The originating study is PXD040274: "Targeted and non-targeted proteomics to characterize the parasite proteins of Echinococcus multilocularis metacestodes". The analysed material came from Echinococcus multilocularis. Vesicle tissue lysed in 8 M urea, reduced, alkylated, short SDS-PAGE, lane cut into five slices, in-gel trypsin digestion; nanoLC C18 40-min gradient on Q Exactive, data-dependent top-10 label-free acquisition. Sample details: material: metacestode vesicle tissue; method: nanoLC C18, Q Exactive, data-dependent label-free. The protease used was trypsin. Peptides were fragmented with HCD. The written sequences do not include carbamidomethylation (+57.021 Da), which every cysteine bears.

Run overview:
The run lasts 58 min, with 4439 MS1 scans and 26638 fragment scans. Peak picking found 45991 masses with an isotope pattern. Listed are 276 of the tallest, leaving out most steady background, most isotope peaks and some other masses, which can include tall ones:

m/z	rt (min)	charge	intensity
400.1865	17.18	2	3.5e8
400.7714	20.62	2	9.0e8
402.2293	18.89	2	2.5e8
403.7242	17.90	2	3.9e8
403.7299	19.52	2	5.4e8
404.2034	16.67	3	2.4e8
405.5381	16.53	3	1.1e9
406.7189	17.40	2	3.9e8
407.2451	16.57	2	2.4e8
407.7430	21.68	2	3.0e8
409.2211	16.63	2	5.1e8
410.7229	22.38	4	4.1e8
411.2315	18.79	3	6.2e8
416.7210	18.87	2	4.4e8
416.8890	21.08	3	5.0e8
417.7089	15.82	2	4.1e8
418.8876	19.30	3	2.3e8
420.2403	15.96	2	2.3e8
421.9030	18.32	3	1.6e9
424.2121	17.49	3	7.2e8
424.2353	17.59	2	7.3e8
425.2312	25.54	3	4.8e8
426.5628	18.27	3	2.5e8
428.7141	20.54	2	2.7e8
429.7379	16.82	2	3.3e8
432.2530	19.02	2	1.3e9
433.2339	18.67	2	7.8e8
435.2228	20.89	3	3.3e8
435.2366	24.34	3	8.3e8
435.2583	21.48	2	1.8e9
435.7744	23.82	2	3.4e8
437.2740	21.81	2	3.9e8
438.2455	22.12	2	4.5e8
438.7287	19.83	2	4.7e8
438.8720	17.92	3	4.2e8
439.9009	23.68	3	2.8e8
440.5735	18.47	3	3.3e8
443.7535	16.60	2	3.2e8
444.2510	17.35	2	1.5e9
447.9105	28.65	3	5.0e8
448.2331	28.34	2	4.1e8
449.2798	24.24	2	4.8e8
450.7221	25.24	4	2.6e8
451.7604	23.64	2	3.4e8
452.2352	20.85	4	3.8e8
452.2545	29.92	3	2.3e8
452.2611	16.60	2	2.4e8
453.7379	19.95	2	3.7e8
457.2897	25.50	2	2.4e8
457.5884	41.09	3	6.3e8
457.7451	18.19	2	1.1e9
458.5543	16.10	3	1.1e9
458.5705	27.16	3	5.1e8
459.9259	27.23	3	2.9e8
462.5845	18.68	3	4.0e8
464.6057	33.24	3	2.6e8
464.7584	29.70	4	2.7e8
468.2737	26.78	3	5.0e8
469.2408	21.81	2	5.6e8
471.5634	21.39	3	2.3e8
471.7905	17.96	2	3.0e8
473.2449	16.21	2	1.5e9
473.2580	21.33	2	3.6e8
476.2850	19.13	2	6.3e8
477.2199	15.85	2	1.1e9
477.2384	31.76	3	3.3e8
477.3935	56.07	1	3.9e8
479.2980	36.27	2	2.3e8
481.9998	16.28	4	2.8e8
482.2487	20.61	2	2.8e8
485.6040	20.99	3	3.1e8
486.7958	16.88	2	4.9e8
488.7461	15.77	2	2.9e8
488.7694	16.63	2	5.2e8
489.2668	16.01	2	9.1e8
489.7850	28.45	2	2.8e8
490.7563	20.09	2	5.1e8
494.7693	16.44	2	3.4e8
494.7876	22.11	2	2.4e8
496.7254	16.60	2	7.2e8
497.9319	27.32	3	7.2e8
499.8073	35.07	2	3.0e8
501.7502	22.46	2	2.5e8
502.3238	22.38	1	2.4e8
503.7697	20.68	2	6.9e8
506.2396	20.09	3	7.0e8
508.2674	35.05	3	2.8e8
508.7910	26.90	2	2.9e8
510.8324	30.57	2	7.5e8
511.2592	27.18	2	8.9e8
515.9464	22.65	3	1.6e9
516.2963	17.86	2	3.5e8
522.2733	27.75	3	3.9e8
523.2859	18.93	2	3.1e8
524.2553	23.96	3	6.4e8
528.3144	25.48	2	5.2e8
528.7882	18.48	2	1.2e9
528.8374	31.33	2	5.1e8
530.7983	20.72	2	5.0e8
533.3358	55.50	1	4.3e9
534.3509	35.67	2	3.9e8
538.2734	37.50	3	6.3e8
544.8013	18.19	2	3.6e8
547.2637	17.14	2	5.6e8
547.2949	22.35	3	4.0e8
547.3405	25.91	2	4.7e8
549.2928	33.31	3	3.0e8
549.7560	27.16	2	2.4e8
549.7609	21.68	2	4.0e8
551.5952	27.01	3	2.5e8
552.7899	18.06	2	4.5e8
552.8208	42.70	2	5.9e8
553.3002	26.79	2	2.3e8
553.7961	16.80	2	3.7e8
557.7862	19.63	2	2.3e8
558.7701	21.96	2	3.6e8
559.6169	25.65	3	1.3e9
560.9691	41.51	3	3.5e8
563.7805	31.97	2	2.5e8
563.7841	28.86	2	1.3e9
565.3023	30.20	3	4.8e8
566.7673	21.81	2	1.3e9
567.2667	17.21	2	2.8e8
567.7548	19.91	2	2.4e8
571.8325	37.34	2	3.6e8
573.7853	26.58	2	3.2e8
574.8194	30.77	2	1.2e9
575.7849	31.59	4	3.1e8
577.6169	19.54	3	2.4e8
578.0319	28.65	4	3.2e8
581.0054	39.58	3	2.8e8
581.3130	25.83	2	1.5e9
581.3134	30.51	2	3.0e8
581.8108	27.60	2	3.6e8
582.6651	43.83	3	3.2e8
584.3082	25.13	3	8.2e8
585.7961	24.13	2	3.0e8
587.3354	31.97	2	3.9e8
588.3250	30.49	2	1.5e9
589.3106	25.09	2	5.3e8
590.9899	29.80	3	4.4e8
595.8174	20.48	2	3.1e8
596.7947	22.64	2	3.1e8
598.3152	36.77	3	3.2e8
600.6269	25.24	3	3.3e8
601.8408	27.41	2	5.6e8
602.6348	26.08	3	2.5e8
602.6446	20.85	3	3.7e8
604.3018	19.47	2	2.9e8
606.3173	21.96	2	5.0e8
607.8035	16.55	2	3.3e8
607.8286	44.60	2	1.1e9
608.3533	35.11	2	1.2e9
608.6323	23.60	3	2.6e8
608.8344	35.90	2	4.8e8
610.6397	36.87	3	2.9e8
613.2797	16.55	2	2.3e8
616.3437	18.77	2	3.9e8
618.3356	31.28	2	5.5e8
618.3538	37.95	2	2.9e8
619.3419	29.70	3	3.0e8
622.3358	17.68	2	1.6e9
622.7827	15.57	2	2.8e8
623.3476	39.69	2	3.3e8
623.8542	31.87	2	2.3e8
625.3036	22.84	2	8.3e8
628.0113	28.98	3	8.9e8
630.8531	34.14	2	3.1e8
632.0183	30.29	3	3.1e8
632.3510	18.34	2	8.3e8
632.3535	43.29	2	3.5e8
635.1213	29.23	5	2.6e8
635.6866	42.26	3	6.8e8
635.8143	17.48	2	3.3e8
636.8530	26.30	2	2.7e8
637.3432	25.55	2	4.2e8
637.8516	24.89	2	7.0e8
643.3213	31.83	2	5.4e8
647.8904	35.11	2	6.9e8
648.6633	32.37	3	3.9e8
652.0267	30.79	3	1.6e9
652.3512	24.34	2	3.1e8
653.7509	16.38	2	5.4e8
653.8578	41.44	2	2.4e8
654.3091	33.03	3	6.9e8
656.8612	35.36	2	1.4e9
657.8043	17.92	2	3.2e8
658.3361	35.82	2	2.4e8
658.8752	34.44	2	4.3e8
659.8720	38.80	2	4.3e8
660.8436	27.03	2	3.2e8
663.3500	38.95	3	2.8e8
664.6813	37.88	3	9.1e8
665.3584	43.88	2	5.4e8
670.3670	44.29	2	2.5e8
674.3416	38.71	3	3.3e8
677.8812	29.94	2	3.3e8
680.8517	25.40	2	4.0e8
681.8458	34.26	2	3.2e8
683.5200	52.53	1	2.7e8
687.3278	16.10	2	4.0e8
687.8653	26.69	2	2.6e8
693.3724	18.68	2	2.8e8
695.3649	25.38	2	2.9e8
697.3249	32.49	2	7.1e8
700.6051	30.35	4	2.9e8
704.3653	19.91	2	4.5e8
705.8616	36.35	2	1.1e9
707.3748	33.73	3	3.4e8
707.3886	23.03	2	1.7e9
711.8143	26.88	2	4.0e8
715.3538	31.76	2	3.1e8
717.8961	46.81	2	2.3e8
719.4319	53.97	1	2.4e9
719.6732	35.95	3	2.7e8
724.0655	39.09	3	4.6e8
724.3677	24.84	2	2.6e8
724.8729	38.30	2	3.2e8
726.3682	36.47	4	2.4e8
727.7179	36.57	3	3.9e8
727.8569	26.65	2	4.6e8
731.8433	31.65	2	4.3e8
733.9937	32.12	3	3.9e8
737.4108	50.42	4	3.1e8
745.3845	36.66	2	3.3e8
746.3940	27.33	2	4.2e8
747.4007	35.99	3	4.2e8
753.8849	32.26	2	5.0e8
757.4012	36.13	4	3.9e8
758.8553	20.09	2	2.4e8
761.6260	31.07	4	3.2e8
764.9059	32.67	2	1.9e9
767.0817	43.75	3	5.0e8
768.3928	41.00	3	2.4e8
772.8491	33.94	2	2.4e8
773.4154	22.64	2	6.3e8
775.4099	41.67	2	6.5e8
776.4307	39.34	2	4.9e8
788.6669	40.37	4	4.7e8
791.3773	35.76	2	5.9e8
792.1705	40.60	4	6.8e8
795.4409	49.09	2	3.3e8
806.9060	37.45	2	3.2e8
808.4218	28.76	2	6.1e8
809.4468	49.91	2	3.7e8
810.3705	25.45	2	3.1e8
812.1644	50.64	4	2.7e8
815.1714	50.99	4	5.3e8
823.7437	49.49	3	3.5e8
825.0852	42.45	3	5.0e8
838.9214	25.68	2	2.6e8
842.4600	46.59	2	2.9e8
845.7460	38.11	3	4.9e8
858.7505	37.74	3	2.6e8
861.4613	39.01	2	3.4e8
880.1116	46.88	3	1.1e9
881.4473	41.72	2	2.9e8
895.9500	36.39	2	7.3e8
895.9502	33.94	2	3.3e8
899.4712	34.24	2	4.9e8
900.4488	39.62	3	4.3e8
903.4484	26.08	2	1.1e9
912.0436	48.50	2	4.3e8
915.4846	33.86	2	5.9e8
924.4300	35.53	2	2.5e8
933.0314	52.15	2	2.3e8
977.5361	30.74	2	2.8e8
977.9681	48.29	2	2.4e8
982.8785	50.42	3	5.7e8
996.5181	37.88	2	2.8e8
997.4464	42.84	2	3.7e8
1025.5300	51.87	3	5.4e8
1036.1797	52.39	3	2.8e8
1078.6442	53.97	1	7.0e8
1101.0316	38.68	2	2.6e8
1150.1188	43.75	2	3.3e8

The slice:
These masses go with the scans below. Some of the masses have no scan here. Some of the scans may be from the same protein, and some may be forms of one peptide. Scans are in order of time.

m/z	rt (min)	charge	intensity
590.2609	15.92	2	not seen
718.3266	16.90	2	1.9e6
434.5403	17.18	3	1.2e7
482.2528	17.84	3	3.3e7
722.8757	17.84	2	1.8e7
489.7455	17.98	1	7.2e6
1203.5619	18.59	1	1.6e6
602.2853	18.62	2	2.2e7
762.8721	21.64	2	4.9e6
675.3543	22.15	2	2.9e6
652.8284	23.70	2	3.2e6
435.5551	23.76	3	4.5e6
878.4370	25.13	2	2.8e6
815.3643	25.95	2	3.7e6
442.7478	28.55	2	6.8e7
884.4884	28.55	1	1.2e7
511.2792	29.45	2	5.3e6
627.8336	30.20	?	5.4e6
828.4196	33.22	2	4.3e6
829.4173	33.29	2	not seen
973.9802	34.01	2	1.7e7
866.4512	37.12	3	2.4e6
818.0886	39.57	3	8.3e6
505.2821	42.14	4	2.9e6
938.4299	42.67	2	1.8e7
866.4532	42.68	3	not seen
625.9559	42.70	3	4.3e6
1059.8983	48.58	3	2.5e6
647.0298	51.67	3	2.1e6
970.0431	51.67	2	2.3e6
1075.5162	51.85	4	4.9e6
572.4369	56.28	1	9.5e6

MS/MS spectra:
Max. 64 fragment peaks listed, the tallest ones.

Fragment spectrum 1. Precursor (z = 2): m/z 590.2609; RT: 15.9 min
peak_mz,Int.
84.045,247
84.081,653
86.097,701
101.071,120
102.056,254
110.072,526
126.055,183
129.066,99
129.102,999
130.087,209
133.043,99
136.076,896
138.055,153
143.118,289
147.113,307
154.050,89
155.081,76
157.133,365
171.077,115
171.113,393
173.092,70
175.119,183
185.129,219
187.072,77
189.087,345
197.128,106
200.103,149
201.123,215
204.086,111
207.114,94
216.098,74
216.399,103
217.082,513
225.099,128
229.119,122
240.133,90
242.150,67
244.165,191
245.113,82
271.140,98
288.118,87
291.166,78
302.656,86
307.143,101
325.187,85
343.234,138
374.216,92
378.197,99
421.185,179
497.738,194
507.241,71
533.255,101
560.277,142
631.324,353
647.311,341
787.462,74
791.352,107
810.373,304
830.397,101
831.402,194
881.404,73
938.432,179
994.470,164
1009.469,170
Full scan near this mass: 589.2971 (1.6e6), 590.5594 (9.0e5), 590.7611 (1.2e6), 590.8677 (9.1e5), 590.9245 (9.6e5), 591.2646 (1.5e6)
What each peak is:
m/z 147.113: y1 +K
m/z 307.143: y2 +C
m/z 421.185: y3 +N
m/z 631.324: y5 +PI
m/z 791.352: y6 +C
m/z 217.082: b2 +SE
m/z 288.118: b3 +A
m/z 129.102: y1-H2O
m/z 130.087: y1-NH3
m/z 189.087: a2
m/z 325.187: PIN internal
m/z 84.045: Imm-E-H2O
m/z 84.081: Imm-K-NH3
m/z 86.097: Imm-L/I
m/z 102.056: Imm-E
m/z 133.043: Imm-C(cam)
Proposed sequence: SEATCPINCK
Certainty: 0.99
Source protein: Dystrophins A:C:F:G:H (EmuJ_000067800, A0A087VXD5)

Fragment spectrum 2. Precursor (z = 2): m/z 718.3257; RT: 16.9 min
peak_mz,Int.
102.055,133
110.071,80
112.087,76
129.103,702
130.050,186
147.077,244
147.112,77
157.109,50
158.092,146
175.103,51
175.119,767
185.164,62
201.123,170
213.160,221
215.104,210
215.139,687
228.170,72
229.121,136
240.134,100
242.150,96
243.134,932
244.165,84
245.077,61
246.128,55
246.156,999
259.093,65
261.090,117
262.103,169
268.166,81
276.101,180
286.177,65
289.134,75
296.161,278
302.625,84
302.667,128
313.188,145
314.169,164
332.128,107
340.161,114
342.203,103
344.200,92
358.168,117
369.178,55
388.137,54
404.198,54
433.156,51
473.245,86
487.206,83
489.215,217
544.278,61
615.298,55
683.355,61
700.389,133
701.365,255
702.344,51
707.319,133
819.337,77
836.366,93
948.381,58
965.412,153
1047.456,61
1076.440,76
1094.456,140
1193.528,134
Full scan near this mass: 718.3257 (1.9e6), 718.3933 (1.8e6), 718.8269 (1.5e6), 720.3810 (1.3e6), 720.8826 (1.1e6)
What each peak is:
m/z 147.077: y1 +Q
m/z 262.103: y2 +D
m/z 707.319: y6
m/z 836.366: y7 +E
m/z 965.412: y8 +E
m/z 1094.456: y9 +E
m/z 1193.528: y10 +V
m/z 243.134: b2 +IE
m/z 342.203: b3 +V
m/z 130.050: y1-NH3
m/z 245.077: y2-NH3
m/z 819.337: y7-NH3
m/z 948.381: y8-NH3
m/z 1076.440: y9-H2O
m/z 215.139: a2
m/z 388.137: EEE internal
m/z 433.156: STED internal
m/z 487.206: EVEE internal
m/z 102.055: Imm-E
Proposed sequence: IEVEEEKSTEDQ
Certainty: 0.99
Source protein: Dystrophins A:C:F:G:H (EmuJ_000067800, A0A087VXD5)

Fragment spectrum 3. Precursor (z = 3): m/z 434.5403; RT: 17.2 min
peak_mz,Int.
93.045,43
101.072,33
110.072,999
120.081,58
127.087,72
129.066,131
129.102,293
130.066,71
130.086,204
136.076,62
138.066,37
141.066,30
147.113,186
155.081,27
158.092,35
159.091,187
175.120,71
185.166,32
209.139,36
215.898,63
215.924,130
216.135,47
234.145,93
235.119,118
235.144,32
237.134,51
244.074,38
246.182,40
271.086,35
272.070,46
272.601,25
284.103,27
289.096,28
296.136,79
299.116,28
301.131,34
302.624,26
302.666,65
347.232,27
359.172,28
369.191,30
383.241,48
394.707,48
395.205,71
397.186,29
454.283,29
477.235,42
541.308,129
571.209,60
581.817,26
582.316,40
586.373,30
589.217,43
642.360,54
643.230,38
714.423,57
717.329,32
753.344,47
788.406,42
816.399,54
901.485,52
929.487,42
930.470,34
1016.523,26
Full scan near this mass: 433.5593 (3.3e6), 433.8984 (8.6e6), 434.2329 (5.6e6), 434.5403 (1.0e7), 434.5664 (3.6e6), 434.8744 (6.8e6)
What each peak is:
m/z 147.113: y1 +K
m/z 246.182: y2 +V
m/z 383.241: y3 +H
m/z 454.283: y4 +A
m/z 541.308: y5 +S
m/z 642.360: y6 +T
m/z 289.096: b2 +QC
m/z 589.217: b4 +WN
m/z 129.102: y1-H2O
m/z 130.086: y1-NH3
m/z 271.086: b2-H2O
m/z 272.070: b2-NH3
m/z 571.209: b4-H2O
m/z 643.230: b5-NH3
m/z 101.072: a1
m/z 209.139: HV-CO internal
m/z 237.134: HV internal
m/z 296.136: SAH internal
m/z 301.131: WN internal
m/z 395.205: SAHV internal
m/z 397.186: TSAH internal
m/z 110.072: Imm-H
m/z 159.091: Imm-W
Proposed sequence: QCWNATSAHVK
Certainty: 0.99
Source protein: Dystrophins A:C:F:G:H (EmuJ_000067800, A0A087VXD5)

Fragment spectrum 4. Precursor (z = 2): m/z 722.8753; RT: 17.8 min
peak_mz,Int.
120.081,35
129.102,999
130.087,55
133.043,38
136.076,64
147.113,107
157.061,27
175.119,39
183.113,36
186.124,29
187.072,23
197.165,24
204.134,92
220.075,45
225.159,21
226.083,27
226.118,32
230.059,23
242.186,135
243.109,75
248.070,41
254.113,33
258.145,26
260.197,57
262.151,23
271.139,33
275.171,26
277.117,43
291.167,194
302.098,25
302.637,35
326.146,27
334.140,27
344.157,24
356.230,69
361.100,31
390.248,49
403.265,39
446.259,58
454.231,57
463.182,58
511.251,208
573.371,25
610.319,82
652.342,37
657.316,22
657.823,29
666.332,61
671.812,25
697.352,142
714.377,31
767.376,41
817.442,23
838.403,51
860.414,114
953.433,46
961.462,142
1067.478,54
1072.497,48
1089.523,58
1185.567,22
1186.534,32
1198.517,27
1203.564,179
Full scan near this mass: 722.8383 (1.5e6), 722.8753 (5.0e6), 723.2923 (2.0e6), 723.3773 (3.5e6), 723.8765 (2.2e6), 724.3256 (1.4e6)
What each peak is:
m/z 147.113: y1 +K
m/z 204.134: y2 +G
m/z 291.167: y3 +S
m/z 454.231: y4 +Y
m/z 511.251: y5 +G
m/z 610.319: y6 +V
m/z 697.352: y7 +S
m/z 860.414: y8 +Y
m/z 961.462: y9 +T
m/z 1089.523: y10 +Q
m/z 1203.564: y11 +N
m/z 666.332: y12++ +K
m/z 242.186: b2 +LK
m/z 356.230: b3 +N
m/z 129.102: y1-H2O
m/z 130.087: y1-NH3
m/z 186.124: y2-H2O
m/z 1072.497: y10-NH3
m/z 1186.534: y11-NH3
m/z 657.823: y12-NH3++
m/z 225.159: b2-NH3
m/z 243.109: NQ internal
m/z 326.146: NQT-H2O internal
m/z 344.157: NQT internal
m/z 136.076: Imm-Y
Proposed sequence: LKNQTYSVGYSGK
Certainty: 0.99
Source protein: adenylate cyclase (EmuJ_001004700, A0A068YG79)

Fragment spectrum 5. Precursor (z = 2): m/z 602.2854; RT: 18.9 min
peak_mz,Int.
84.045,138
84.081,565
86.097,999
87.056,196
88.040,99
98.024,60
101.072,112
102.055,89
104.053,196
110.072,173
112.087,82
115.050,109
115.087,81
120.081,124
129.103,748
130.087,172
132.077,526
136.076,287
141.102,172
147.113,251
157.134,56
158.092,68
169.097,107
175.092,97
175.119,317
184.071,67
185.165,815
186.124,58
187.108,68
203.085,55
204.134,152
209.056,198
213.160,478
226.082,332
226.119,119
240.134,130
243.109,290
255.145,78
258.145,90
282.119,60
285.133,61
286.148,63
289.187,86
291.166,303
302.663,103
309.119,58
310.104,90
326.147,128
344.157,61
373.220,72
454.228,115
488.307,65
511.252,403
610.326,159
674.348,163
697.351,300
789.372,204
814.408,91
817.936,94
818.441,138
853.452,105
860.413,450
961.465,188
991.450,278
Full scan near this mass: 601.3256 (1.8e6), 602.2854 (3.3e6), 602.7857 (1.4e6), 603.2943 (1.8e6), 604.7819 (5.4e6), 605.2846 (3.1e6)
Compared with scan 4, this peptide measures about 241.18 Da lighter. The peaks in common include that scan's y2, y3, y4, y5, y6, y7, y8 and y9.
What each peak is:
m/z 147.113: y1 +K
m/z 204.134: y2 +G
m/z 291.166: y3 +S
m/z 454.228: y4 +Y
m/z 511.252: y5 +G
m/z 610.326: y6 +V
m/z 697.351: y7 +S
m/z 860.413: y8 +Y
m/z 961.465: y9 +T
m/z 243.109: b2 +NQ
m/z 344.157: b3 +T
m/z 129.103: y1-H2O
m/z 130.087: y1-NH3
m/z 186.124: y2-H2O
m/z 187.108: y2-NH3
m/z 226.082: b2-NH3
m/z 326.147: b3-H2O
m/z 87.056: a1
m/z 84.045: Imm-Q-NH3
m/z 84.081: Imm-K-NH3
m/z 101.072: Imm-Q
m/z 136.076: Imm-Y
Proposed sequence: NQTYSVGYSGK
Certainty: 0.99
Source protein: adenylate cyclase (EmuJ_001004700, A0A068YG79)
Apparently also in the isolation window: IVMADGEAQAAK, charge 2, m/z 602.31; its peaks: b2 213.160, y3 289.187, y7 674.348, y8 789.372, y10 991.450

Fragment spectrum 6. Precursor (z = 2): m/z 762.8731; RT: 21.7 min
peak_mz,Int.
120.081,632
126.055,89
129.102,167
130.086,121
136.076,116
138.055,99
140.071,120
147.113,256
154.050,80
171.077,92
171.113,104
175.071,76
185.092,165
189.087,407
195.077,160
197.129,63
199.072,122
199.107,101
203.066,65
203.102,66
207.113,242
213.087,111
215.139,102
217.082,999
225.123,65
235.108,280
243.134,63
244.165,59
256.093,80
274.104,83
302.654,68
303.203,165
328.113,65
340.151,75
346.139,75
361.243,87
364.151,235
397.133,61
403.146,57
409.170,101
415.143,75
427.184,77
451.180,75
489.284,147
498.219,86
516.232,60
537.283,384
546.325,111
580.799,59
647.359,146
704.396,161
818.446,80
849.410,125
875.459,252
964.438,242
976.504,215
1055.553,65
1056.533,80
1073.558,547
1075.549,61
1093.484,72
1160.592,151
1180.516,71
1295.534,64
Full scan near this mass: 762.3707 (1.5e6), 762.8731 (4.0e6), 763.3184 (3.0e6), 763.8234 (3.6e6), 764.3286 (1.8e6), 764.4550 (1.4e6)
What each peak is:
m/z 147.113: y1 +K
m/z 361.243: y3 +TL
m/z 546.325: y5 +GQ
m/z 704.396: y7 +GT
m/z 875.459: y9 +GN
m/z 976.504: y10 +T
m/z 1073.558: y11 +P
m/z 537.283: y11++
m/z 1160.592: y12 +S
m/z 580.799: y12++
m/z 217.082: b2 +SE
m/z 364.151: b3 +F
m/z 451.180: b4 +S
m/z 129.102: y1-H2O
m/z 130.086: y1-NH3
m/z 1055.553: y11-H2O
m/z 1056.533: y11-NH3
m/z 199.072: b2-H2O
m/z 346.139: b3-H2O
m/z 189.087: a2
m/z 171.113: PT-CO internal
m/z 185.092: SP internal
m/z 197.129: TL-H2O internal
m/z 199.107: PT internal
m/z 207.113: FS-CO internal
m/z 215.139: TL internal
m/z 235.108: FS internal
m/z 120.081: Imm-F
Proposed sequence: SEFSPTGNGTGQTLK selected as M+1
Certainty: 0.99
Source protein: Dystrophins A:C:F:G:H (EmuJ_000067800, A0A087VXD5)

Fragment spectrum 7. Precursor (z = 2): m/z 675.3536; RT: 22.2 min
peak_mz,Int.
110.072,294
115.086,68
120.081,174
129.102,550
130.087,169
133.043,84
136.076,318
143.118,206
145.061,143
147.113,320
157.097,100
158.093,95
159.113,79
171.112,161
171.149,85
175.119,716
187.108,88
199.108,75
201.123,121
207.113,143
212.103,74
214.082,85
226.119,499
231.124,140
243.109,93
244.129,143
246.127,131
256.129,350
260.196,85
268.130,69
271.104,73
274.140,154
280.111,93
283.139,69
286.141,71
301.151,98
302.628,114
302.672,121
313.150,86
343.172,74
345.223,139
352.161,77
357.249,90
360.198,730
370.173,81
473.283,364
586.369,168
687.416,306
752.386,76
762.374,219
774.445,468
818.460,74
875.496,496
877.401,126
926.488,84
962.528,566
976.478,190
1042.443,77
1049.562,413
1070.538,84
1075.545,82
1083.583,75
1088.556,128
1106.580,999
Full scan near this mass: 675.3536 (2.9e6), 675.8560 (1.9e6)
What each peak is:
m/z 175.119: y1 +R
m/z 360.198: y3 +GQ
m/z 473.283: y4 +I
m/z 586.369: y5 +L
m/z 687.416: y6 +T
m/z 774.445: y7 +S
m/z 875.496: y8 +T
m/z 962.528: y9 +S
m/z 1049.562: y10 +S
m/z 1106.580: y11 +G
m/z 145.061: b2 +GS
m/z 244.129: b3 +V
m/z 301.151: b4 +G
m/z 158.093: y1-NH3
m/z 343.172: y3-NH3
m/z 226.119: b3-H2O
m/z 283.139: b4-H2O
m/z 370.173: b5-H2O
m/z 129.102: VG-CO internal
m/z 143.118: IG-CO internal
m/z 157.097: VG internal
m/z 159.113: SV-CO internal
m/z 171.112: IG internal
m/z 187.108: SV internal
Proposed sequence: GSVGSSTSTLIGQR
Certainty: 0.99
Source protein: Dystrophins A:C:F:G:H (EmuJ_000067800, A0A087VXD5)

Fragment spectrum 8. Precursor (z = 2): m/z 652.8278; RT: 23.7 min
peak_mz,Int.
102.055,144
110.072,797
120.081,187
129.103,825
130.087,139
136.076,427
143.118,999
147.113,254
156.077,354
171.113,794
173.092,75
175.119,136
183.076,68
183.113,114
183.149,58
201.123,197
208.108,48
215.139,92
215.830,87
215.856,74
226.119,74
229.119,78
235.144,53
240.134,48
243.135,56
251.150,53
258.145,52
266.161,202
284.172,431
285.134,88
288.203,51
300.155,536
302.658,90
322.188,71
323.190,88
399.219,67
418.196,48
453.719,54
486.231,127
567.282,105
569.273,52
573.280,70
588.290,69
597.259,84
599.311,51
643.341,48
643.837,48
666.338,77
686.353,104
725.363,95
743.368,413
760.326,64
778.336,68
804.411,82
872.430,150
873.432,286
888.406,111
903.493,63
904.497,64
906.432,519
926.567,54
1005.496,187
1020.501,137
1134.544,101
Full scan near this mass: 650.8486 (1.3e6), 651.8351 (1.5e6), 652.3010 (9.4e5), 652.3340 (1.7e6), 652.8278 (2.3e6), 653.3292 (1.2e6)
What each peak is:
m/z 147.113: y1 +K
m/z 284.172: y2 +H
m/z 486.231: y4 +SD
m/z 599.311: y5 +L
m/z 686.353: y6 +S
m/z 743.368: y7 +G
m/z 906.432: y8 +Y
m/z 453.719: y8++
m/z 1005.496: y9 +V
m/z 1134.544: y10 +E
m/z 171.113: b2 +GI
m/z 300.155: b3 +E
m/z 129.103: y1-H2O
m/z 130.087: y1-NH3
m/z 266.161: y2-H2O
m/z 725.363: y7-H2O
m/z 143.118: a2
m/z 183.113: SL-H2O internal
m/z 201.123: SL internal
m/z 215.139: IE-CO internal
m/z 229.119: EV internal
m/z 240.134: GSL-H2O internal
m/z 243.135: IE internal
m/z 258.145: GSL internal
m/z 102.055: Imm-E
m/z 110.072: Imm-H
m/z 136.076: Imm-Y
Proposed sequence: GIEVYGSLSDHK
Certainty: 0.99
Source protein: adenylate cyclase (EmuJ_001004700, A0A068YG79)

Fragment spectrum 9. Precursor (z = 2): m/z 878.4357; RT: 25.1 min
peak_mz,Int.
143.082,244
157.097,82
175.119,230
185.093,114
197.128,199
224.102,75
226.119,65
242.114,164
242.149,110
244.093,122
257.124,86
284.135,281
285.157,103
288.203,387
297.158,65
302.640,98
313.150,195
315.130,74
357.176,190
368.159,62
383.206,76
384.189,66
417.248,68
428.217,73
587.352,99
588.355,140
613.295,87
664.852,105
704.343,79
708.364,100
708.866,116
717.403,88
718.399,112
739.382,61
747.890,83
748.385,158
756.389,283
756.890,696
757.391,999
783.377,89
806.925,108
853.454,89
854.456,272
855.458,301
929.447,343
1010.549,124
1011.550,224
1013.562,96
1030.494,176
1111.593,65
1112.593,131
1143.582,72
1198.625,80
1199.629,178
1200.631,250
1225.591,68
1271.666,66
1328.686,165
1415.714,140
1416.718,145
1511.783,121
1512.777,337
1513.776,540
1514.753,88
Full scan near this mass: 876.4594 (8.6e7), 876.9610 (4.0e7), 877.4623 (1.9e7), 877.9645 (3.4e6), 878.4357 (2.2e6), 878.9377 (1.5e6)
What each peak is:
m/z 284.135: y2 +HQ
m/z 383.206: y3 +V
m/z 704.343: y6 +ASY
m/z 929.447: y8 +PQ
m/z 1030.494: y9 +T
m/z 1143.582: y10 +I
m/z 357.176: b3 +IDQ
m/z 428.217: b4 +A
m/z 613.295: b6 +GQ
m/z 708.364: b7-H2O
Proposed sequence: IDQAGQITPQASYVHQ
Certainty: 0.90
Source protein: Dystrophins A:C:F:G:H (EmuJ_000067800, A0A087VXD5)

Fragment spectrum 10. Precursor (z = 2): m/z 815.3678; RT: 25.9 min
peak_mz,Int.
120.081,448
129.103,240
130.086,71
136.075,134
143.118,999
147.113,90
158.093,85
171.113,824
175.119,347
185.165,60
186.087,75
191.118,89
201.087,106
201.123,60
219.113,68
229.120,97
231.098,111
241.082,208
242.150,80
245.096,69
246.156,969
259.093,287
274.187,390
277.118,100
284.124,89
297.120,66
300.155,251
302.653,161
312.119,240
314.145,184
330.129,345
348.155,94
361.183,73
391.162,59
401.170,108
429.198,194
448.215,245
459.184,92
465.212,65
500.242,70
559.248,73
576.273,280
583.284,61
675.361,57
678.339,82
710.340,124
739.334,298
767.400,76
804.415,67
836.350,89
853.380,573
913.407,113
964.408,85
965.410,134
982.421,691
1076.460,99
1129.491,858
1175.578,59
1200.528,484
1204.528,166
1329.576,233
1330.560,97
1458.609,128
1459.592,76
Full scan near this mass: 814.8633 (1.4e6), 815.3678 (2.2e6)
What each peak is:
m/z 175.119: y1 +R
m/z 246.156: y2 +A
m/z 361.183: y3 +D
m/z 448.215: y4 +S
m/z 576.273: y5 +Q
m/z 739.334: y6 +Y
m/z 853.380: y7 +N
m/z 982.421: y8 +E
m/z 1129.491: y9 +F
m/z 1200.528: y10 +A
m/z 1329.576: y11 +E
m/z 1458.609: y12 +E
m/z 171.113: b2 +AV
m/z 300.155: b3 +E
m/z 429.198: b4 +E
m/z 158.093: y1-NH3
m/z 559.248: y5-NH3
m/z 836.350: y7-NH3
m/z 964.408: y8-H2O
m/z 143.118: a2
m/z 191.118: AF-CO internal
m/z 201.087: EA internal
m/z 201.123: VE-CO internal
m/z 219.113: AF internal
m/z 229.120: VE internal
m/z 231.098: EE-CO internal
m/z 241.082: EE-H2O internal
m/z 259.093: EE internal
m/z 277.118: FE internal
m/z 312.119: EEA-H2O internal
m/z 330.129: EEA internal
m/z 348.155: EAF internal
m/z 391.162: FEN internal
m/z 120.081: Imm-F
m/z 136.075: Imm-Y
m/z 965.410: y8-H2O 13C
Proposed sequence: AVEEAFENYQSDAR selected as M+1
Certainty: 0.99
Source protein: Dystrophins A:C:F:G:H (EmuJ_000067800, A0A087VXD5)

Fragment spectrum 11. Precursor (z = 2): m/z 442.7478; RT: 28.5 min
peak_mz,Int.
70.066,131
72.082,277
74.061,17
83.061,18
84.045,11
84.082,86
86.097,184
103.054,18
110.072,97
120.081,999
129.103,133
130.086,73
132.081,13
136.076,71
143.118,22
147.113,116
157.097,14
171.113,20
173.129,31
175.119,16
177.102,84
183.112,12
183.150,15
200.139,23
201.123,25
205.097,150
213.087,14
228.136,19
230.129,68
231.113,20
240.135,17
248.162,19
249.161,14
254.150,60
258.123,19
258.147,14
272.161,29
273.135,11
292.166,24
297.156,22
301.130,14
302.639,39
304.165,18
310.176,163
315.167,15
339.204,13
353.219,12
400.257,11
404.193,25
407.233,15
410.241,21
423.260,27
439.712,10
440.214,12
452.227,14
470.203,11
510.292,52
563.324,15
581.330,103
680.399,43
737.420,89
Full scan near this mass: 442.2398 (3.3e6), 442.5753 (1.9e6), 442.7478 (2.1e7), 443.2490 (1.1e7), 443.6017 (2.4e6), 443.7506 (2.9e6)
What each peak is:
m/z 147.113: y1 +K
m/z 310.176: y2 +Y
m/z 423.260: y3 +L
m/z 510.292: y4 +S
m/z 581.330: y5 +A
m/z 680.399: y6 +V
m/z 737.420: y7 +G
m/z 205.097: b2 +FG
m/z 304.165: b3 +V
m/z 129.103: y1-H2O
m/z 130.086: y1-NH3
m/z 292.166: y2-H2O
m/z 563.324: y5-H2O
m/z 177.102: a2
m/z 143.118: VA-CO internal
m/z 157.097: GV internal
m/z 171.113: VA internal
m/z 173.129: SL-CO internal
m/z 183.112: SL-H2O internal
m/z 201.123: SL internal
m/z 228.136: GVA internal
m/z 240.135: VAS-H2O internal
m/z 254.150: ASL-H2O internal
m/z 258.147: VAS internal
m/z 272.161: ASL internal
m/z 315.167: GVAS internal
m/z 72.082: Imm-V
m/z 84.082: Imm-K-NH3
m/z 86.097: Imm-L/I
m/z 120.081: Imm-F
m/z 136.076: Imm-Y
Proposed sequence: FGVASLYK
Certainty: 0.99
Source protein: adenylate cyclase (EmuJ_001004700, A0A068YG79)

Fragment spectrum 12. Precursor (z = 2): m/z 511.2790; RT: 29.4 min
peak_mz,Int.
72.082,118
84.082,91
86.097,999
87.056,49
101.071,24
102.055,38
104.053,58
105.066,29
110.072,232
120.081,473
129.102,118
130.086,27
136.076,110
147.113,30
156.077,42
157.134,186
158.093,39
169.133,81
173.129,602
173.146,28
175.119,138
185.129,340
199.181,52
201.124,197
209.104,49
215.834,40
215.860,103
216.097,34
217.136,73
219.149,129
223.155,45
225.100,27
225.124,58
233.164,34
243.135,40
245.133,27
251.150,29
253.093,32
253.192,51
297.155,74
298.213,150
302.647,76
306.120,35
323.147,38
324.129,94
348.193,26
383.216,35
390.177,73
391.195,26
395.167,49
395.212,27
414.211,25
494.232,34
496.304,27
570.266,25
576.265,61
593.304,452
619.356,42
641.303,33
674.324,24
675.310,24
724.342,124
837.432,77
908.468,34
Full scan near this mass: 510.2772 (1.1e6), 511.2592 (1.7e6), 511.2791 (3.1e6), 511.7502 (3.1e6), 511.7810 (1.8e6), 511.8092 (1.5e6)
What each peak is:
m/z 175.119: y1 +R
m/z 593.304: y5
m/z 297.155: y5++
m/z 724.342: y6 +M
m/z 837.432: y7 +L
m/z 908.468: y8 +A
m/z 185.129: b2 +LA
m/z 298.213: b3 +L
m/z 158.093: y1-NH3
m/z 157.134: a2
m/z 217.136: LM-CO internal
m/z 245.133: LM internal
m/z 86.097: Imm-L/I
m/z 104.053: Imm-M
m/z 136.076: Imm-Y
Proposed sequence: LALMPTGYR
Certainty: 0.99
Source protein: Dystrophins A:C:F:G:H (EmuJ_000067800, A0A087VXD5)

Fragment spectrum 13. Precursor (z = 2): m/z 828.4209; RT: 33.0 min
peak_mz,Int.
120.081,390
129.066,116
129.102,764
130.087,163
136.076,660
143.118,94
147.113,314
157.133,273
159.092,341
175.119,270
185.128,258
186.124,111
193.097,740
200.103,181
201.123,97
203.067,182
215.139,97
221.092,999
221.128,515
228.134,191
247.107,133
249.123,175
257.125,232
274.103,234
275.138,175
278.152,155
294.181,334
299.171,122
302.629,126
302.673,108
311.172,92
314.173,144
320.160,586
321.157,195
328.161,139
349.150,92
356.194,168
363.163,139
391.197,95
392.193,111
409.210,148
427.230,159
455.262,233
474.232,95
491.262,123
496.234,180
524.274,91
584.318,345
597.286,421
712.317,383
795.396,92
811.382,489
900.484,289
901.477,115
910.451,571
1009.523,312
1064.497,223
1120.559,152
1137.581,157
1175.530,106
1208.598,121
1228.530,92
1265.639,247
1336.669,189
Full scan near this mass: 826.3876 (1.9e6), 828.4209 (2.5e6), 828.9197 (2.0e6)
What each peak is:
m/z 147.113: y1 +K
m/z 294.181: y2 +F
m/z 409.210: y3 +D
m/z 496.234: y4 +S
m/z 597.286: y5 +T
m/z 712.317: y6 +D
m/z 811.382: y7 +V
m/z 910.451: y8 +V
m/z 1009.523: y9 +V
m/z 1137.581: y10 +Q
m/z 1208.598: y11 +A
m/z 1265.639: y12 +G
m/z 1336.669: y13 +A
m/z 221.092: b2 +GY
m/z 320.160: b3 +V
m/z 391.197: b4 +A
m/z 129.102: y1-H2O
m/z 130.087: y1-NH3
m/z 1120.559: y10-NH3
m/z 193.097: a2
m/z 129.066: AG internal
m/z 200.103: AQ internal
m/z 203.067: SD internal
m/z 228.134: QV internal
m/z 257.125: GAQ internal
m/z 299.171: AQV internal
m/z 314.173: VVD internal
m/z 328.161: AGAQ internal
m/z 356.194: GAQV internal
m/z 120.081: Imm-F
m/z 136.076: Imm-Y
Proposed sequence: GYVAGAQVVVDTSDFK
Certainty: 0.99
Source protein: adenylate cyclase (EmuJ_001004700, A0A068YG79)

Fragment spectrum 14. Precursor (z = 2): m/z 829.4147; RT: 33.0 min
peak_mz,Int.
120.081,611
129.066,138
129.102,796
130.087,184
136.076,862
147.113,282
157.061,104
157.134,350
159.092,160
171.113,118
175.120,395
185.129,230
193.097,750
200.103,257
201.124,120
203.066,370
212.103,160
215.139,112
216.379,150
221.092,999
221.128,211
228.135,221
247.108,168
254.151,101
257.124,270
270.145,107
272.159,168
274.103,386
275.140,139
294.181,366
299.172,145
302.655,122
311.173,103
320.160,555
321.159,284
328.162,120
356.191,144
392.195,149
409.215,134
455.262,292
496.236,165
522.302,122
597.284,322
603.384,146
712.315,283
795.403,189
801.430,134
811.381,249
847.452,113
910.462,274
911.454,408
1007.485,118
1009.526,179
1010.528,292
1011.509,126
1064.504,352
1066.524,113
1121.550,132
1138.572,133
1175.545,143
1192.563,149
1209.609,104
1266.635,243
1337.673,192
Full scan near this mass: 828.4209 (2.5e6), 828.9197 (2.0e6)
What each peak is:
m/z 147.113: y1 +K
m/z 294.181: y2 +F
m/z 409.215: y3 +D
m/z 496.236: y4 +S
m/z 597.284: y5 +T
m/z 712.315: y6 +D
m/z 811.381: y7 +V
m/z 910.462: y8 +V
m/z 1009.526: y9 +V
m/z 1138.572: y10 +Q[Deamidated]
m/z 1209.609: y11 +A
m/z 1266.635: y12 +G
m/z 1337.673: y13 +A
m/z 221.092: b2 +GY
m/z 320.160: b3 +V
m/z 129.102: y1-H2O
m/z 130.087: y1-NH3
m/z 1121.550: y10-NH3
m/z 1192.563: y11-NH3
m/z 193.097: a2
m/z 129.066: AG internal
m/z 171.113: VA internal
m/z 200.103: AGA internal
m/z 203.066: SD internal
m/z 228.135: VAG internal
m/z 299.172: VAGA internal
m/z 120.081: Imm-F
m/z 136.076: Imm-Y
m/z 1010.528: y9 13C
Proposed sequence: GYVAGAQ[Deamidated]VVVDTSDFK selected as M+1
Certainty: 0.90
Source protein: adenylate cyclase (EmuJ_001004700, A0A068YG79)

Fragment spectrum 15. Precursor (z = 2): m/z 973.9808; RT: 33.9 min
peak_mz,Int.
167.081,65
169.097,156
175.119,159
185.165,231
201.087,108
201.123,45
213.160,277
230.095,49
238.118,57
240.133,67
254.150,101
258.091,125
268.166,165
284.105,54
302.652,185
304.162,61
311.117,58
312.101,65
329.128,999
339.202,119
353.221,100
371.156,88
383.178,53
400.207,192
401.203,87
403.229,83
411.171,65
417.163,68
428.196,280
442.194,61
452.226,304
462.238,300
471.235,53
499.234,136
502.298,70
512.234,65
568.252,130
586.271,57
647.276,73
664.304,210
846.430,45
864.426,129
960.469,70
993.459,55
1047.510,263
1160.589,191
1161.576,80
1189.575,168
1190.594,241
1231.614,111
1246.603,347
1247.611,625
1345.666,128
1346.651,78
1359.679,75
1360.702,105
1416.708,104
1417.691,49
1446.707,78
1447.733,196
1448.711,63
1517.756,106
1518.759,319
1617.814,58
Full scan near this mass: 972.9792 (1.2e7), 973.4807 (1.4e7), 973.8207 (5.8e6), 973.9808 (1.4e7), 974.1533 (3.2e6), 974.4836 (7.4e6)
What each peak is:
m/z 175.119: y1 +R
m/z 304.162: y2 +E
m/z 403.229: y3 +V
m/z 502.298: y4 +V
m/z 846.430: y7 +TQD
m/z 960.469: y8 +N
m/z 1047.510: y9 +S
m/z 1160.589: y10 +L
m/z 1231.614: y11 +A
m/z 1345.666: y12 +N
m/z 1416.708: y13 +A
m/z 201.087: b2 +AE
m/z 417.163: b4 +TD
m/z 864.426: y16-H2O++
m/z 512.234: b5-H2O
Proposed sequence: AETDLANALSNTQDVVER selected as M+1
Certainty: 0.99
Source protein: Dystrophins A:C:F:G:H (EmuJ_000067800, A0A087VXD5)

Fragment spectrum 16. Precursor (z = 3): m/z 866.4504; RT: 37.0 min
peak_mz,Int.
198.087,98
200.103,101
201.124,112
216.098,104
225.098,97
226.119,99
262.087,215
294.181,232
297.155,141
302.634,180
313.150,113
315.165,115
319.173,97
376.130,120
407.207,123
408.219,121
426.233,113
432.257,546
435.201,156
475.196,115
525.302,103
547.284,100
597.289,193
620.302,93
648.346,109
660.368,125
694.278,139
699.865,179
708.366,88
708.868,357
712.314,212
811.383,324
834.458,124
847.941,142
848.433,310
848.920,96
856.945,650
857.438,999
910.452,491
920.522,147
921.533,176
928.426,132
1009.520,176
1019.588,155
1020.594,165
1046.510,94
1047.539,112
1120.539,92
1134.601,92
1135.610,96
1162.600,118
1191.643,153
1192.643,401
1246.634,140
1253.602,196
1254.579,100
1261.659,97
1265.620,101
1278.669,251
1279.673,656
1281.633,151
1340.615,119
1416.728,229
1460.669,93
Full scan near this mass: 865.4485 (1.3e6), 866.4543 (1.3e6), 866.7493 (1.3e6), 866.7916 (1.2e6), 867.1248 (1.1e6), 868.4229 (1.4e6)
Relative to scan 13, the neutral mass is about 941.50 Da heavier. The peaks in common include scan 13's y2, y5, y6, y7, y8 and y9. Moved by the same mass: scan 13's b2 to 1162.600 (b12 here).
What each peak is:
m/z 294.181: y2 +FK
m/z 597.289: y5 +TSD
m/z 712.314: y6 +D
m/z 811.383: y7 +V
m/z 910.452: y8 +V
m/z 1009.520: y9 +V
m/z 1162.600: b12
m/z 226.119: b3-H2O
m/z 313.150: b4-H2O
m/z 426.233: b5-H2O
m/z 525.302: b6-H2O
m/z 200.103: AGA internal
Proposed sequence: ATASLVVGDKGYVAGAQVVVDTSDFK
Certainty: 0.90
Source protein: adenylate cyclase (EmuJ_001004700, A0A068YG79)
Apparently also in the isolation window: QSVHSGDVFILDLGSR, charge 2, m/z 865.45; its peaks: b2 216.098, b3 315.165, y3 319.173, y4 432.257, y5 547.284, y6 660.368, y8 920.522, y9 1019.588, y11 1191.643, y12 1278.669

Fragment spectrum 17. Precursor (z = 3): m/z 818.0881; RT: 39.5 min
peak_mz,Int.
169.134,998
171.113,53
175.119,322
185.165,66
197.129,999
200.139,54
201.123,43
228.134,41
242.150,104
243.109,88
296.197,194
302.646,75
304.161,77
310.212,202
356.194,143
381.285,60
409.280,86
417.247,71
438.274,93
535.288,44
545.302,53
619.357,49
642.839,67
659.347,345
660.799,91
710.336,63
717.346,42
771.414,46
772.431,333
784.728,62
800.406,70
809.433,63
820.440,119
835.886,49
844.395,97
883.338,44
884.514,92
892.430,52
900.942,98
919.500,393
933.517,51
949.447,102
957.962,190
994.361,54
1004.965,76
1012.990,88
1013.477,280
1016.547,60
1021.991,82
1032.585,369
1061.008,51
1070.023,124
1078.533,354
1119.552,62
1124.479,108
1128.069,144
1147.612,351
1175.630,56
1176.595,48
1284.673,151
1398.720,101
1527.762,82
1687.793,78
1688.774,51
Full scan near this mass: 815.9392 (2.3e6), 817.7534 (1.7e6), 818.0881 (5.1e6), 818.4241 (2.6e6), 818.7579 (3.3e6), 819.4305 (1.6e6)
What each peak is:
m/z 175.119: y1 +R
m/z 304.161: y2 +E
m/z 417.247: y3 +I
m/z 545.302: y4 +Q
m/z 659.347: y5 +N
m/z 772.431: y6 +I
m/z 919.500: y7 +F
m/z 1032.585: y8 +L
m/z 1147.612: y9 +D
m/z 1284.673: y10 +H
m/z 642.839: y10++
m/z 1398.720: y11 +N
m/z 1527.762: y12 +E
m/z 1687.793: y13 +C
m/z 844.395: y13++
m/z 900.942: y14++ +L
m/z 957.962: y15++ +N
m/z 1021.991: y16++ +Q
m/z 1078.533: y17++ +L
m/z 1128.069: y18++ +V
m/z 1176.595: y19++ +P
m/z 784.728: y19+++
m/z 197.129: b2 +VP
m/z 296.197: b3 +V
m/z 409.280: b4 +L
m/z 710.336: b12++
m/z 835.886: y13-NH3++
m/z 892.430: y14-NH3++
m/z 949.447: y15-NH3++
m/z 1012.990: y16-H2O++
m/z 1013.477: y16-NH3++
m/z 1070.023: y17-NH3++
m/z 1119.552: y18-NH3++
m/z 169.134: a2
m/z 381.285: a4
m/z 200.139: NL-CO internal
m/z 228.134: NL internal
m/z 242.150: LQ internal
m/z 243.109: QN internal
m/z 310.212: PVL internal
m/z 356.194: LQN internal
m/z 438.274: PVLQ internal
Proposed sequence: VPVLQNLCENHDLFINQIER selected as M+1
Certainty: 0.99
Source protein: Dystrophins A:C:F:G:H (EmuJ_000067800, A0A087VXD5)

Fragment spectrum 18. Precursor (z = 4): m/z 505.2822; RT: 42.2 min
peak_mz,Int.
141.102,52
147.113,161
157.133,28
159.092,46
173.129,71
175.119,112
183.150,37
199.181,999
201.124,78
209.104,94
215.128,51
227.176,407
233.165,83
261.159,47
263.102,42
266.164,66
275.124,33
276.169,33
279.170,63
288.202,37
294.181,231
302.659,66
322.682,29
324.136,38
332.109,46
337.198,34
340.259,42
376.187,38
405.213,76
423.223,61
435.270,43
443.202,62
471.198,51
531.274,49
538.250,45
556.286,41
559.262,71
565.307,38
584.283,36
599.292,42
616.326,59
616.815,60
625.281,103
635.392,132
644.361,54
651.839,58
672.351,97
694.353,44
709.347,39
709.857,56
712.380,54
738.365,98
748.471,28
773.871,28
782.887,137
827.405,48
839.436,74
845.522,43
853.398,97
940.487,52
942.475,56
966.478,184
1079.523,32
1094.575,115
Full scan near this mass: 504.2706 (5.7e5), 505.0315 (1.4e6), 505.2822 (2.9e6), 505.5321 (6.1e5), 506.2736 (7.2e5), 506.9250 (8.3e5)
What each peak is: no assignments
Proposed sequence: unassigned

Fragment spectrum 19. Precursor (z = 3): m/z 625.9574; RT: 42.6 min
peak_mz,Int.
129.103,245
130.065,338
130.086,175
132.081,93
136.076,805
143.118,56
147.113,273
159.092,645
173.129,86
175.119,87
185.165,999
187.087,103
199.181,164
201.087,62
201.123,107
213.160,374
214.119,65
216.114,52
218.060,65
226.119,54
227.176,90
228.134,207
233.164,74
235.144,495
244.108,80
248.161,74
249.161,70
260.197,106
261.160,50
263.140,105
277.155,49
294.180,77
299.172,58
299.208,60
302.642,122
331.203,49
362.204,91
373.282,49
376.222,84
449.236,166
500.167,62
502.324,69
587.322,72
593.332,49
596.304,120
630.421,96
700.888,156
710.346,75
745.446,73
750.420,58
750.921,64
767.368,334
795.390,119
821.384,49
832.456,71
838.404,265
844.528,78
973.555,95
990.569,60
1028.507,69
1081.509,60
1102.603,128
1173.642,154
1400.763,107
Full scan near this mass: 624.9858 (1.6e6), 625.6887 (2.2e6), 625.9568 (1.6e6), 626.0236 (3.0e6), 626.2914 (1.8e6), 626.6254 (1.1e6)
What each peak is:
m/z 147.113: y1 +K
m/z 248.161: y2 +T
m/z 362.204: y3 +N
m/z 449.236: y4 +S
m/z 596.304: y5 +F
m/z 710.346: y6 +N
m/z 767.368: y7 +G
m/z 838.404: y8 +A
m/z 1081.509: y10 +GW
m/z 201.123: b2 +IS
m/z 129.103: y1-H2O
m/z 130.086: y1-NH3
m/z 216.114: y4-H2O++
m/z 821.384: y8-NH3
m/z 173.129: a2
m/z 159.092: Imm-W
Proposed sequence: ISVGCMFGWAGNFSNTK
Certainty: 0.99
Source protein: adenylate cyclase (EmuJ_001004700, A0A068YG79)
Apparently also in the isolation window: VIYVGGLAEEVDKELLK, charge 3, m/z 625.69; its peaks: b2 213.160, y2 260.197, y3 373.282, b3 376.222, y4 502.324, y5 630.421, y6 745.446, y8 973.555, y9 1102.603, y10 1173.642, y13 1400.763

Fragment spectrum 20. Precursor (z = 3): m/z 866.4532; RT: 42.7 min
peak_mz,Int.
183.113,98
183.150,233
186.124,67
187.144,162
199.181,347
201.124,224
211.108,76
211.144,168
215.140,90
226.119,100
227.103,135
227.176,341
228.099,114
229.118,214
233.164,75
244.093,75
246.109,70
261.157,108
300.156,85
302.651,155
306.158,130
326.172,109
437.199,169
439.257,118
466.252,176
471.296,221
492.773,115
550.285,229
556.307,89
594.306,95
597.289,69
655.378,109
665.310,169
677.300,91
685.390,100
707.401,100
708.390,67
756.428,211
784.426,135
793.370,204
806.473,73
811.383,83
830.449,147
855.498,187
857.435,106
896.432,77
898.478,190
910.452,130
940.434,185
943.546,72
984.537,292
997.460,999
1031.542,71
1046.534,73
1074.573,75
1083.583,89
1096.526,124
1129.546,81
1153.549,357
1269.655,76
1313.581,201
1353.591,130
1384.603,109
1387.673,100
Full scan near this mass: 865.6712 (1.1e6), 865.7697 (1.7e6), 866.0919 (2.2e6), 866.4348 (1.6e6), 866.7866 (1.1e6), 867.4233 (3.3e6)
Same precursor as scan 16, but 6 min later. Recurring here: scan 16's y5, y7 and y8.
What each peak is:
m/z 597.289: y5
m/z 811.383: y7 +VD
m/z 910.452: y8 +V
m/z 793.370: y7-H2O
m/z 226.119: b3-H2O
Proposed sequence: ATASLVVGDKGYVAGAQVVVDTSDFK
Certainty: 0.60
Source protein: adenylate cyclase (EmuJ_001004700, A0A068YG79), if the peptide is right

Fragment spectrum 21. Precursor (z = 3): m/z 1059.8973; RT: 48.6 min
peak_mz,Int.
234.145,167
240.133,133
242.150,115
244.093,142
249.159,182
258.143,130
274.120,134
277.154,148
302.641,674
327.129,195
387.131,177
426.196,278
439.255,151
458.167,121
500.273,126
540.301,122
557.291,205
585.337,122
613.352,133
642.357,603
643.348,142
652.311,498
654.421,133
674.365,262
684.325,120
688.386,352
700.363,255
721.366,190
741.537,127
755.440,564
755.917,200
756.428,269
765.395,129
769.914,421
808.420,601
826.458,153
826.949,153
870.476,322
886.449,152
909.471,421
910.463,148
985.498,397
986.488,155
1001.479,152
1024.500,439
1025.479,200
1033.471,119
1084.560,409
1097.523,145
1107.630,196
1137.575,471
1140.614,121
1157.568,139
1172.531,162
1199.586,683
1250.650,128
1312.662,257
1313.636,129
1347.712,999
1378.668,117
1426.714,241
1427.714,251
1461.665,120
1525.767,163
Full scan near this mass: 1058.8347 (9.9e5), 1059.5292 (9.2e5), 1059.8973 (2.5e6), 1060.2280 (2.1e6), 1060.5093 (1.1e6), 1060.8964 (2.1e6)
What each peak is:
m/z 234.145: y2 +SK
m/z 808.420: y7
m/z 909.471: y8 +T
m/z 1024.500: y9 +D
m/z 1137.575: y10 +I
m/z 1250.650: y11 +I
m/z 1347.712: y12 +P
m/z 674.365: y12++
m/z 500.273: b4
m/z 613.352: b5 +L
m/z 886.449: b7 +SW
m/z 721.366: b12++
m/z 439.255: PIID internal
m/z 540.301: PIIDT internal
Proposed sequence: LKEELSWLQENALYIPIIDTPSNYISK
Certainty: 0.90
Source protein: Dystrophins A:C:F:G:H (EmuJ_000067800, A0A087VXD5)

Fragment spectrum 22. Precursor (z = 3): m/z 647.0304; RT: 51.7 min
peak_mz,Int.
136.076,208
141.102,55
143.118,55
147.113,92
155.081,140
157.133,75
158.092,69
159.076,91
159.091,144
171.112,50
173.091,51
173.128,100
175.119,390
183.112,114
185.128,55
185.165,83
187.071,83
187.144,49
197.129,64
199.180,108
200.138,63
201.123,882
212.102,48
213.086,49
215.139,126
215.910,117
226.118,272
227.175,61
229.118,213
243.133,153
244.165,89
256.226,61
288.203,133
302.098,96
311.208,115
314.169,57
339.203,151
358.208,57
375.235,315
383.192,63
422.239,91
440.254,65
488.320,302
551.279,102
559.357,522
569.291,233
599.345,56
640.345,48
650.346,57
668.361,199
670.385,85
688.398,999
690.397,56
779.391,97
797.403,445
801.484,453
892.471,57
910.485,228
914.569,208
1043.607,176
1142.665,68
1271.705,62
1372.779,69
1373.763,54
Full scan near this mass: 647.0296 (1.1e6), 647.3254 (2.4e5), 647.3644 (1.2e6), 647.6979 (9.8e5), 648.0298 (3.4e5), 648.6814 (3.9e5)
What each peak is:
m/z 175.119: y1 +R
m/z 288.203: y2 +L
m/z 375.235: y3 +S
m/z 488.320: y4 +L
m/z 559.357: y5 +A
m/z 688.398: y6 +E
m/z 801.484: y7 +I
m/z 914.569: y8 +L
m/z 1043.607: y9 +E
m/z 1372.779: y12 +TEV
m/z 229.118: b2 +DL
m/z 383.192: b4 +PG
m/z 668.361: b7 +ALT
m/z 797.403: b8 +E
m/z 158.092: y1-NH3
m/z 358.208: y3-NH3
m/z 670.385: y6-H2O
m/z 650.346: b7-H2O
m/z 779.391: b8-H2O
m/z 201.123: a2
m/z 155.081: PG internal
m/z 157.133: AL-CO internal
m/z 185.128: AL internal
m/z 187.144: LT-CO internal
m/z 197.129: LT-H2O internal
m/z 199.180: LI-CO internal
m/z 215.139: LT internal
m/z 226.118: PGA internal
m/z 227.175: LI internal
m/z 243.133: EL internal
m/z 314.169: IEA internal
m/z 339.203: LPGA internal
m/z 569.291: PGALTE internal
Proposed sequence: DLPGALTEVELIEALSLR
Certainty: 0.99
Source protein: ADP ribosylation factor protein 8B (EmuJ_000569800, A0A068Y538)

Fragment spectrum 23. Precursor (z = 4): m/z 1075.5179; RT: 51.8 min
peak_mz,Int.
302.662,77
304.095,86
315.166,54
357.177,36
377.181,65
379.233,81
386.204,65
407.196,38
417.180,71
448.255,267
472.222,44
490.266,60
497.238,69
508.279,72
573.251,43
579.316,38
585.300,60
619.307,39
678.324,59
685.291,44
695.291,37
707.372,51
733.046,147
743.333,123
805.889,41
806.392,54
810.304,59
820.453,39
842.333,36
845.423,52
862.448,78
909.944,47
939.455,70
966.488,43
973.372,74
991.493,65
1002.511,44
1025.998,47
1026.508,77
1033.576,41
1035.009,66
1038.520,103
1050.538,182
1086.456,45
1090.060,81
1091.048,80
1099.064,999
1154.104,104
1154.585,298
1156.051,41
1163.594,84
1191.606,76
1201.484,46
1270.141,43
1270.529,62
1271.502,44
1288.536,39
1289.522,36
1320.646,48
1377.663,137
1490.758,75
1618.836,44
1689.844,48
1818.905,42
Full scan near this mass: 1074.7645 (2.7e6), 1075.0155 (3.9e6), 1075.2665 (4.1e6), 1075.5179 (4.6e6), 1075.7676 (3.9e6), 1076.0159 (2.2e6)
What each peak is:
m/z 407.196: y3 +MEK
m/z 678.324: y5 +RD
m/z 862.448: y7 +AL
m/z 991.493: y8 +E
m/z 1191.606: y10 +SI
m/z 1320.646: y11 +E
m/z 1377.663: y12 +G
m/z 1490.758: y13 +L
m/z 1618.836: y14 +Q
m/z 1689.844: y15 +A
m/z 845.423: y15++
m/z 1818.905: y16 +E
m/z 909.944: y16++
m/z 966.488: y17++ +I
m/z 1050.538: y19++ +PA
m/z 1099.064: y20++ +P
m/z 733.046: y20+++
m/z 1270.141: y23++ +N[Deamidated]VQ
m/z 417.180: b4
m/z 695.291: b6 +MF
m/z 810.304: b7 +D
m/z 973.372: b8 +Y
m/z 1086.456: b9 +L
m/z 1201.484: b10 +D
m/z 1288.536: b11 +S
m/z 1090.060: y20-H2O++
m/z 1154.104: y21-H2O++
m/z 1154.585: y21-NH3++
m/z 1270.529: b11-H2O
m/z 304.095: MGD internal
m/z 379.233: PPAI internal
m/z 386.204: SVAQ internal
m/z 508.279: PPAIE internal
m/z 579.316: PPAIEA internal
Proposed sequence: LMGDMFDYLDSVAQATN[Deamidated]VQPPAIEAQLGESIEALRDMEK selected as M+2
Certainty: 0.45
Lower-ranked matches: LMGDMFDYLDSVAQATNVQ[Deamidated]PPAIEAQLGESIEALRDMEK selected as M+2 (0.35); LMGDMFDYLDSVAQATNVQPPAIEAQLGESIEALRDMEK selected as M+3 (0.05)
Source protein: Dystrophins A:C:F:G:H (EmuJ_000067800, A0A087VXD5)

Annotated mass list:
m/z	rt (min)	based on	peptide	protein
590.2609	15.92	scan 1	SEATCPINCK	Dystrophins A:C:F:G:H (A0A087VXD5)
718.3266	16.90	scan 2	IEVEEEKSTEDQ	Dystrophins A:C:F:G:H (A0A087VXD5)
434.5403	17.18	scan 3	QCWNATSAHVK	Dystrophins A:C:F:G:H (A0A087VXD5)
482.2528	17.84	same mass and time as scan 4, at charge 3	LKNQTYSVGYSGK	adenylate cyclase (A0A068YG79)
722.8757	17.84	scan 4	LKNQTYSVGYSGK	adenylate cyclase (A0A068YG79)
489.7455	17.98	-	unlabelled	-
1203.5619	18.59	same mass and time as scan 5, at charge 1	NQTYSVGYSGK	adenylate cyclase (A0A068YG79)
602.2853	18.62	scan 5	NQTYSVGYSGK	adenylate cyclase (A0A068YG79)
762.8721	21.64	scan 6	SEFSPTGNGTGQTLK selected as M+1	Dystrophins A:C:F:G:H (A0A087VXD5)
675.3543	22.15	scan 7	GSVGSSTSTLIGQR	Dystrophins A:C:F:G:H (A0A087VXD5)
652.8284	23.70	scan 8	GIEVYGSLSDHK	adenylate cyclase (A0A068YG79)
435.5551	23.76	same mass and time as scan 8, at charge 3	GIEVYGSLSDHK	adenylate cyclase (A0A068YG79)
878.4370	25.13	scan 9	IDQAGQITPQASYVHQ	Dystrophins A:C:F:G:H (A0A087VXD5)
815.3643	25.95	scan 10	AVEEAFENYQSDAR selected as M+1	Dystrophins A:C:F:G:H (A0A087VXD5)
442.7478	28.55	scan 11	FGVASLYK	adenylate cyclase (A0A068YG79)
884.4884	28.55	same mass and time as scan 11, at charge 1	FGVASLYK	adenylate cyclase (A0A068YG79)
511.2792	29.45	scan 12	LALMPTGYR	Dystrophins A:C:F:G:H (A0A087VXD5)
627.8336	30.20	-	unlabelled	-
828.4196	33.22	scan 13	GYVAGAQVVVDTSDFK	adenylate cyclase (A0A068YG79)
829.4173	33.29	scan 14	GYVAGAQ[Deamidated]VVVDTSDFK selected as M+1	adenylate cyclase (A0A068YG79)
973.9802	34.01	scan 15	AETDLANALSNTQDVVER selected as M+1	Dystrophins A:C:F:G:H (A0A087VXD5)
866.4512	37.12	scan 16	ATASLVVGDKGYVAGAQVVVDTSDFK	adenylate cyclase (A0A068YG79)
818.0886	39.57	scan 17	VPVLQNLCENHDLFINQIER selected as M+1	Dystrophins A:C:F:G:H (A0A087VXD5)
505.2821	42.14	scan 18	unlabelled	-
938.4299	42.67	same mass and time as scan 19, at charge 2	ISVGCMFGWAGNFSNTK	adenylate cyclase (A0A068YG79)
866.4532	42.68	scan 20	ATASLVVGDKGYVAGAQVVVDTSDFK (uncertain)	adenylate cyclase (A0A068YG79), if the peptide is right
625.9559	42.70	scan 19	ISVGCMFGWAGNFSNTK	adenylate cyclase (A0A068YG79)
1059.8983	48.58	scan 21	LKEELSWLQENALYIPIIDTPSNYISK	Dystrophins A:C:F:G:H (A0A087VXD5)
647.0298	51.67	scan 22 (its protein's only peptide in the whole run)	DLPGALTEVELIEALSLR	ADP ribosylation factor protein 8B (A0A068Y538) (rests on one peptide)
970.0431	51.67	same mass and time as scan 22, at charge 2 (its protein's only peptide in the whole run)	DLPGALTEVELIEALSLR	ADP ribosylation factor protein 8B (A0A068Y538) (rests on one peptide)
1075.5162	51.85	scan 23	LMGDMFDYLDSVAQATN[Deamidated]VQPPAIEAQLGESIEALRDMEK selected as M+2 (uncertain)	Dystrophins A:C:F:G:H (A0A087VXD5)
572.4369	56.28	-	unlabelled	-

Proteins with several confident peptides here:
- Scans 1, 2, 3, 6, 7, 9, 10, 12, 15, 17, 21 and 23: 12 peptides of Dystrophins A:C:F:G:H (EmuJ_000067800, A0A087VXD5). These scans cover residues 160-173, 862-870, 1035-1044, 1099-1118, 1122-1160, 1227-1238, 2352-2378, 2532-2560, 2599-2614, 2734-2744 and 2774-2791 of its 4300 residues.
- Scans 4, 5, 8, 11, 13, 14, 16 and 19: 7 peptides of adenylate cyclase (EmuJ_001004700, A0A068YG79). These scans cover residues 1298-1348 and 1361-1385 of its 1441 residues. Scan 20 may belong here too.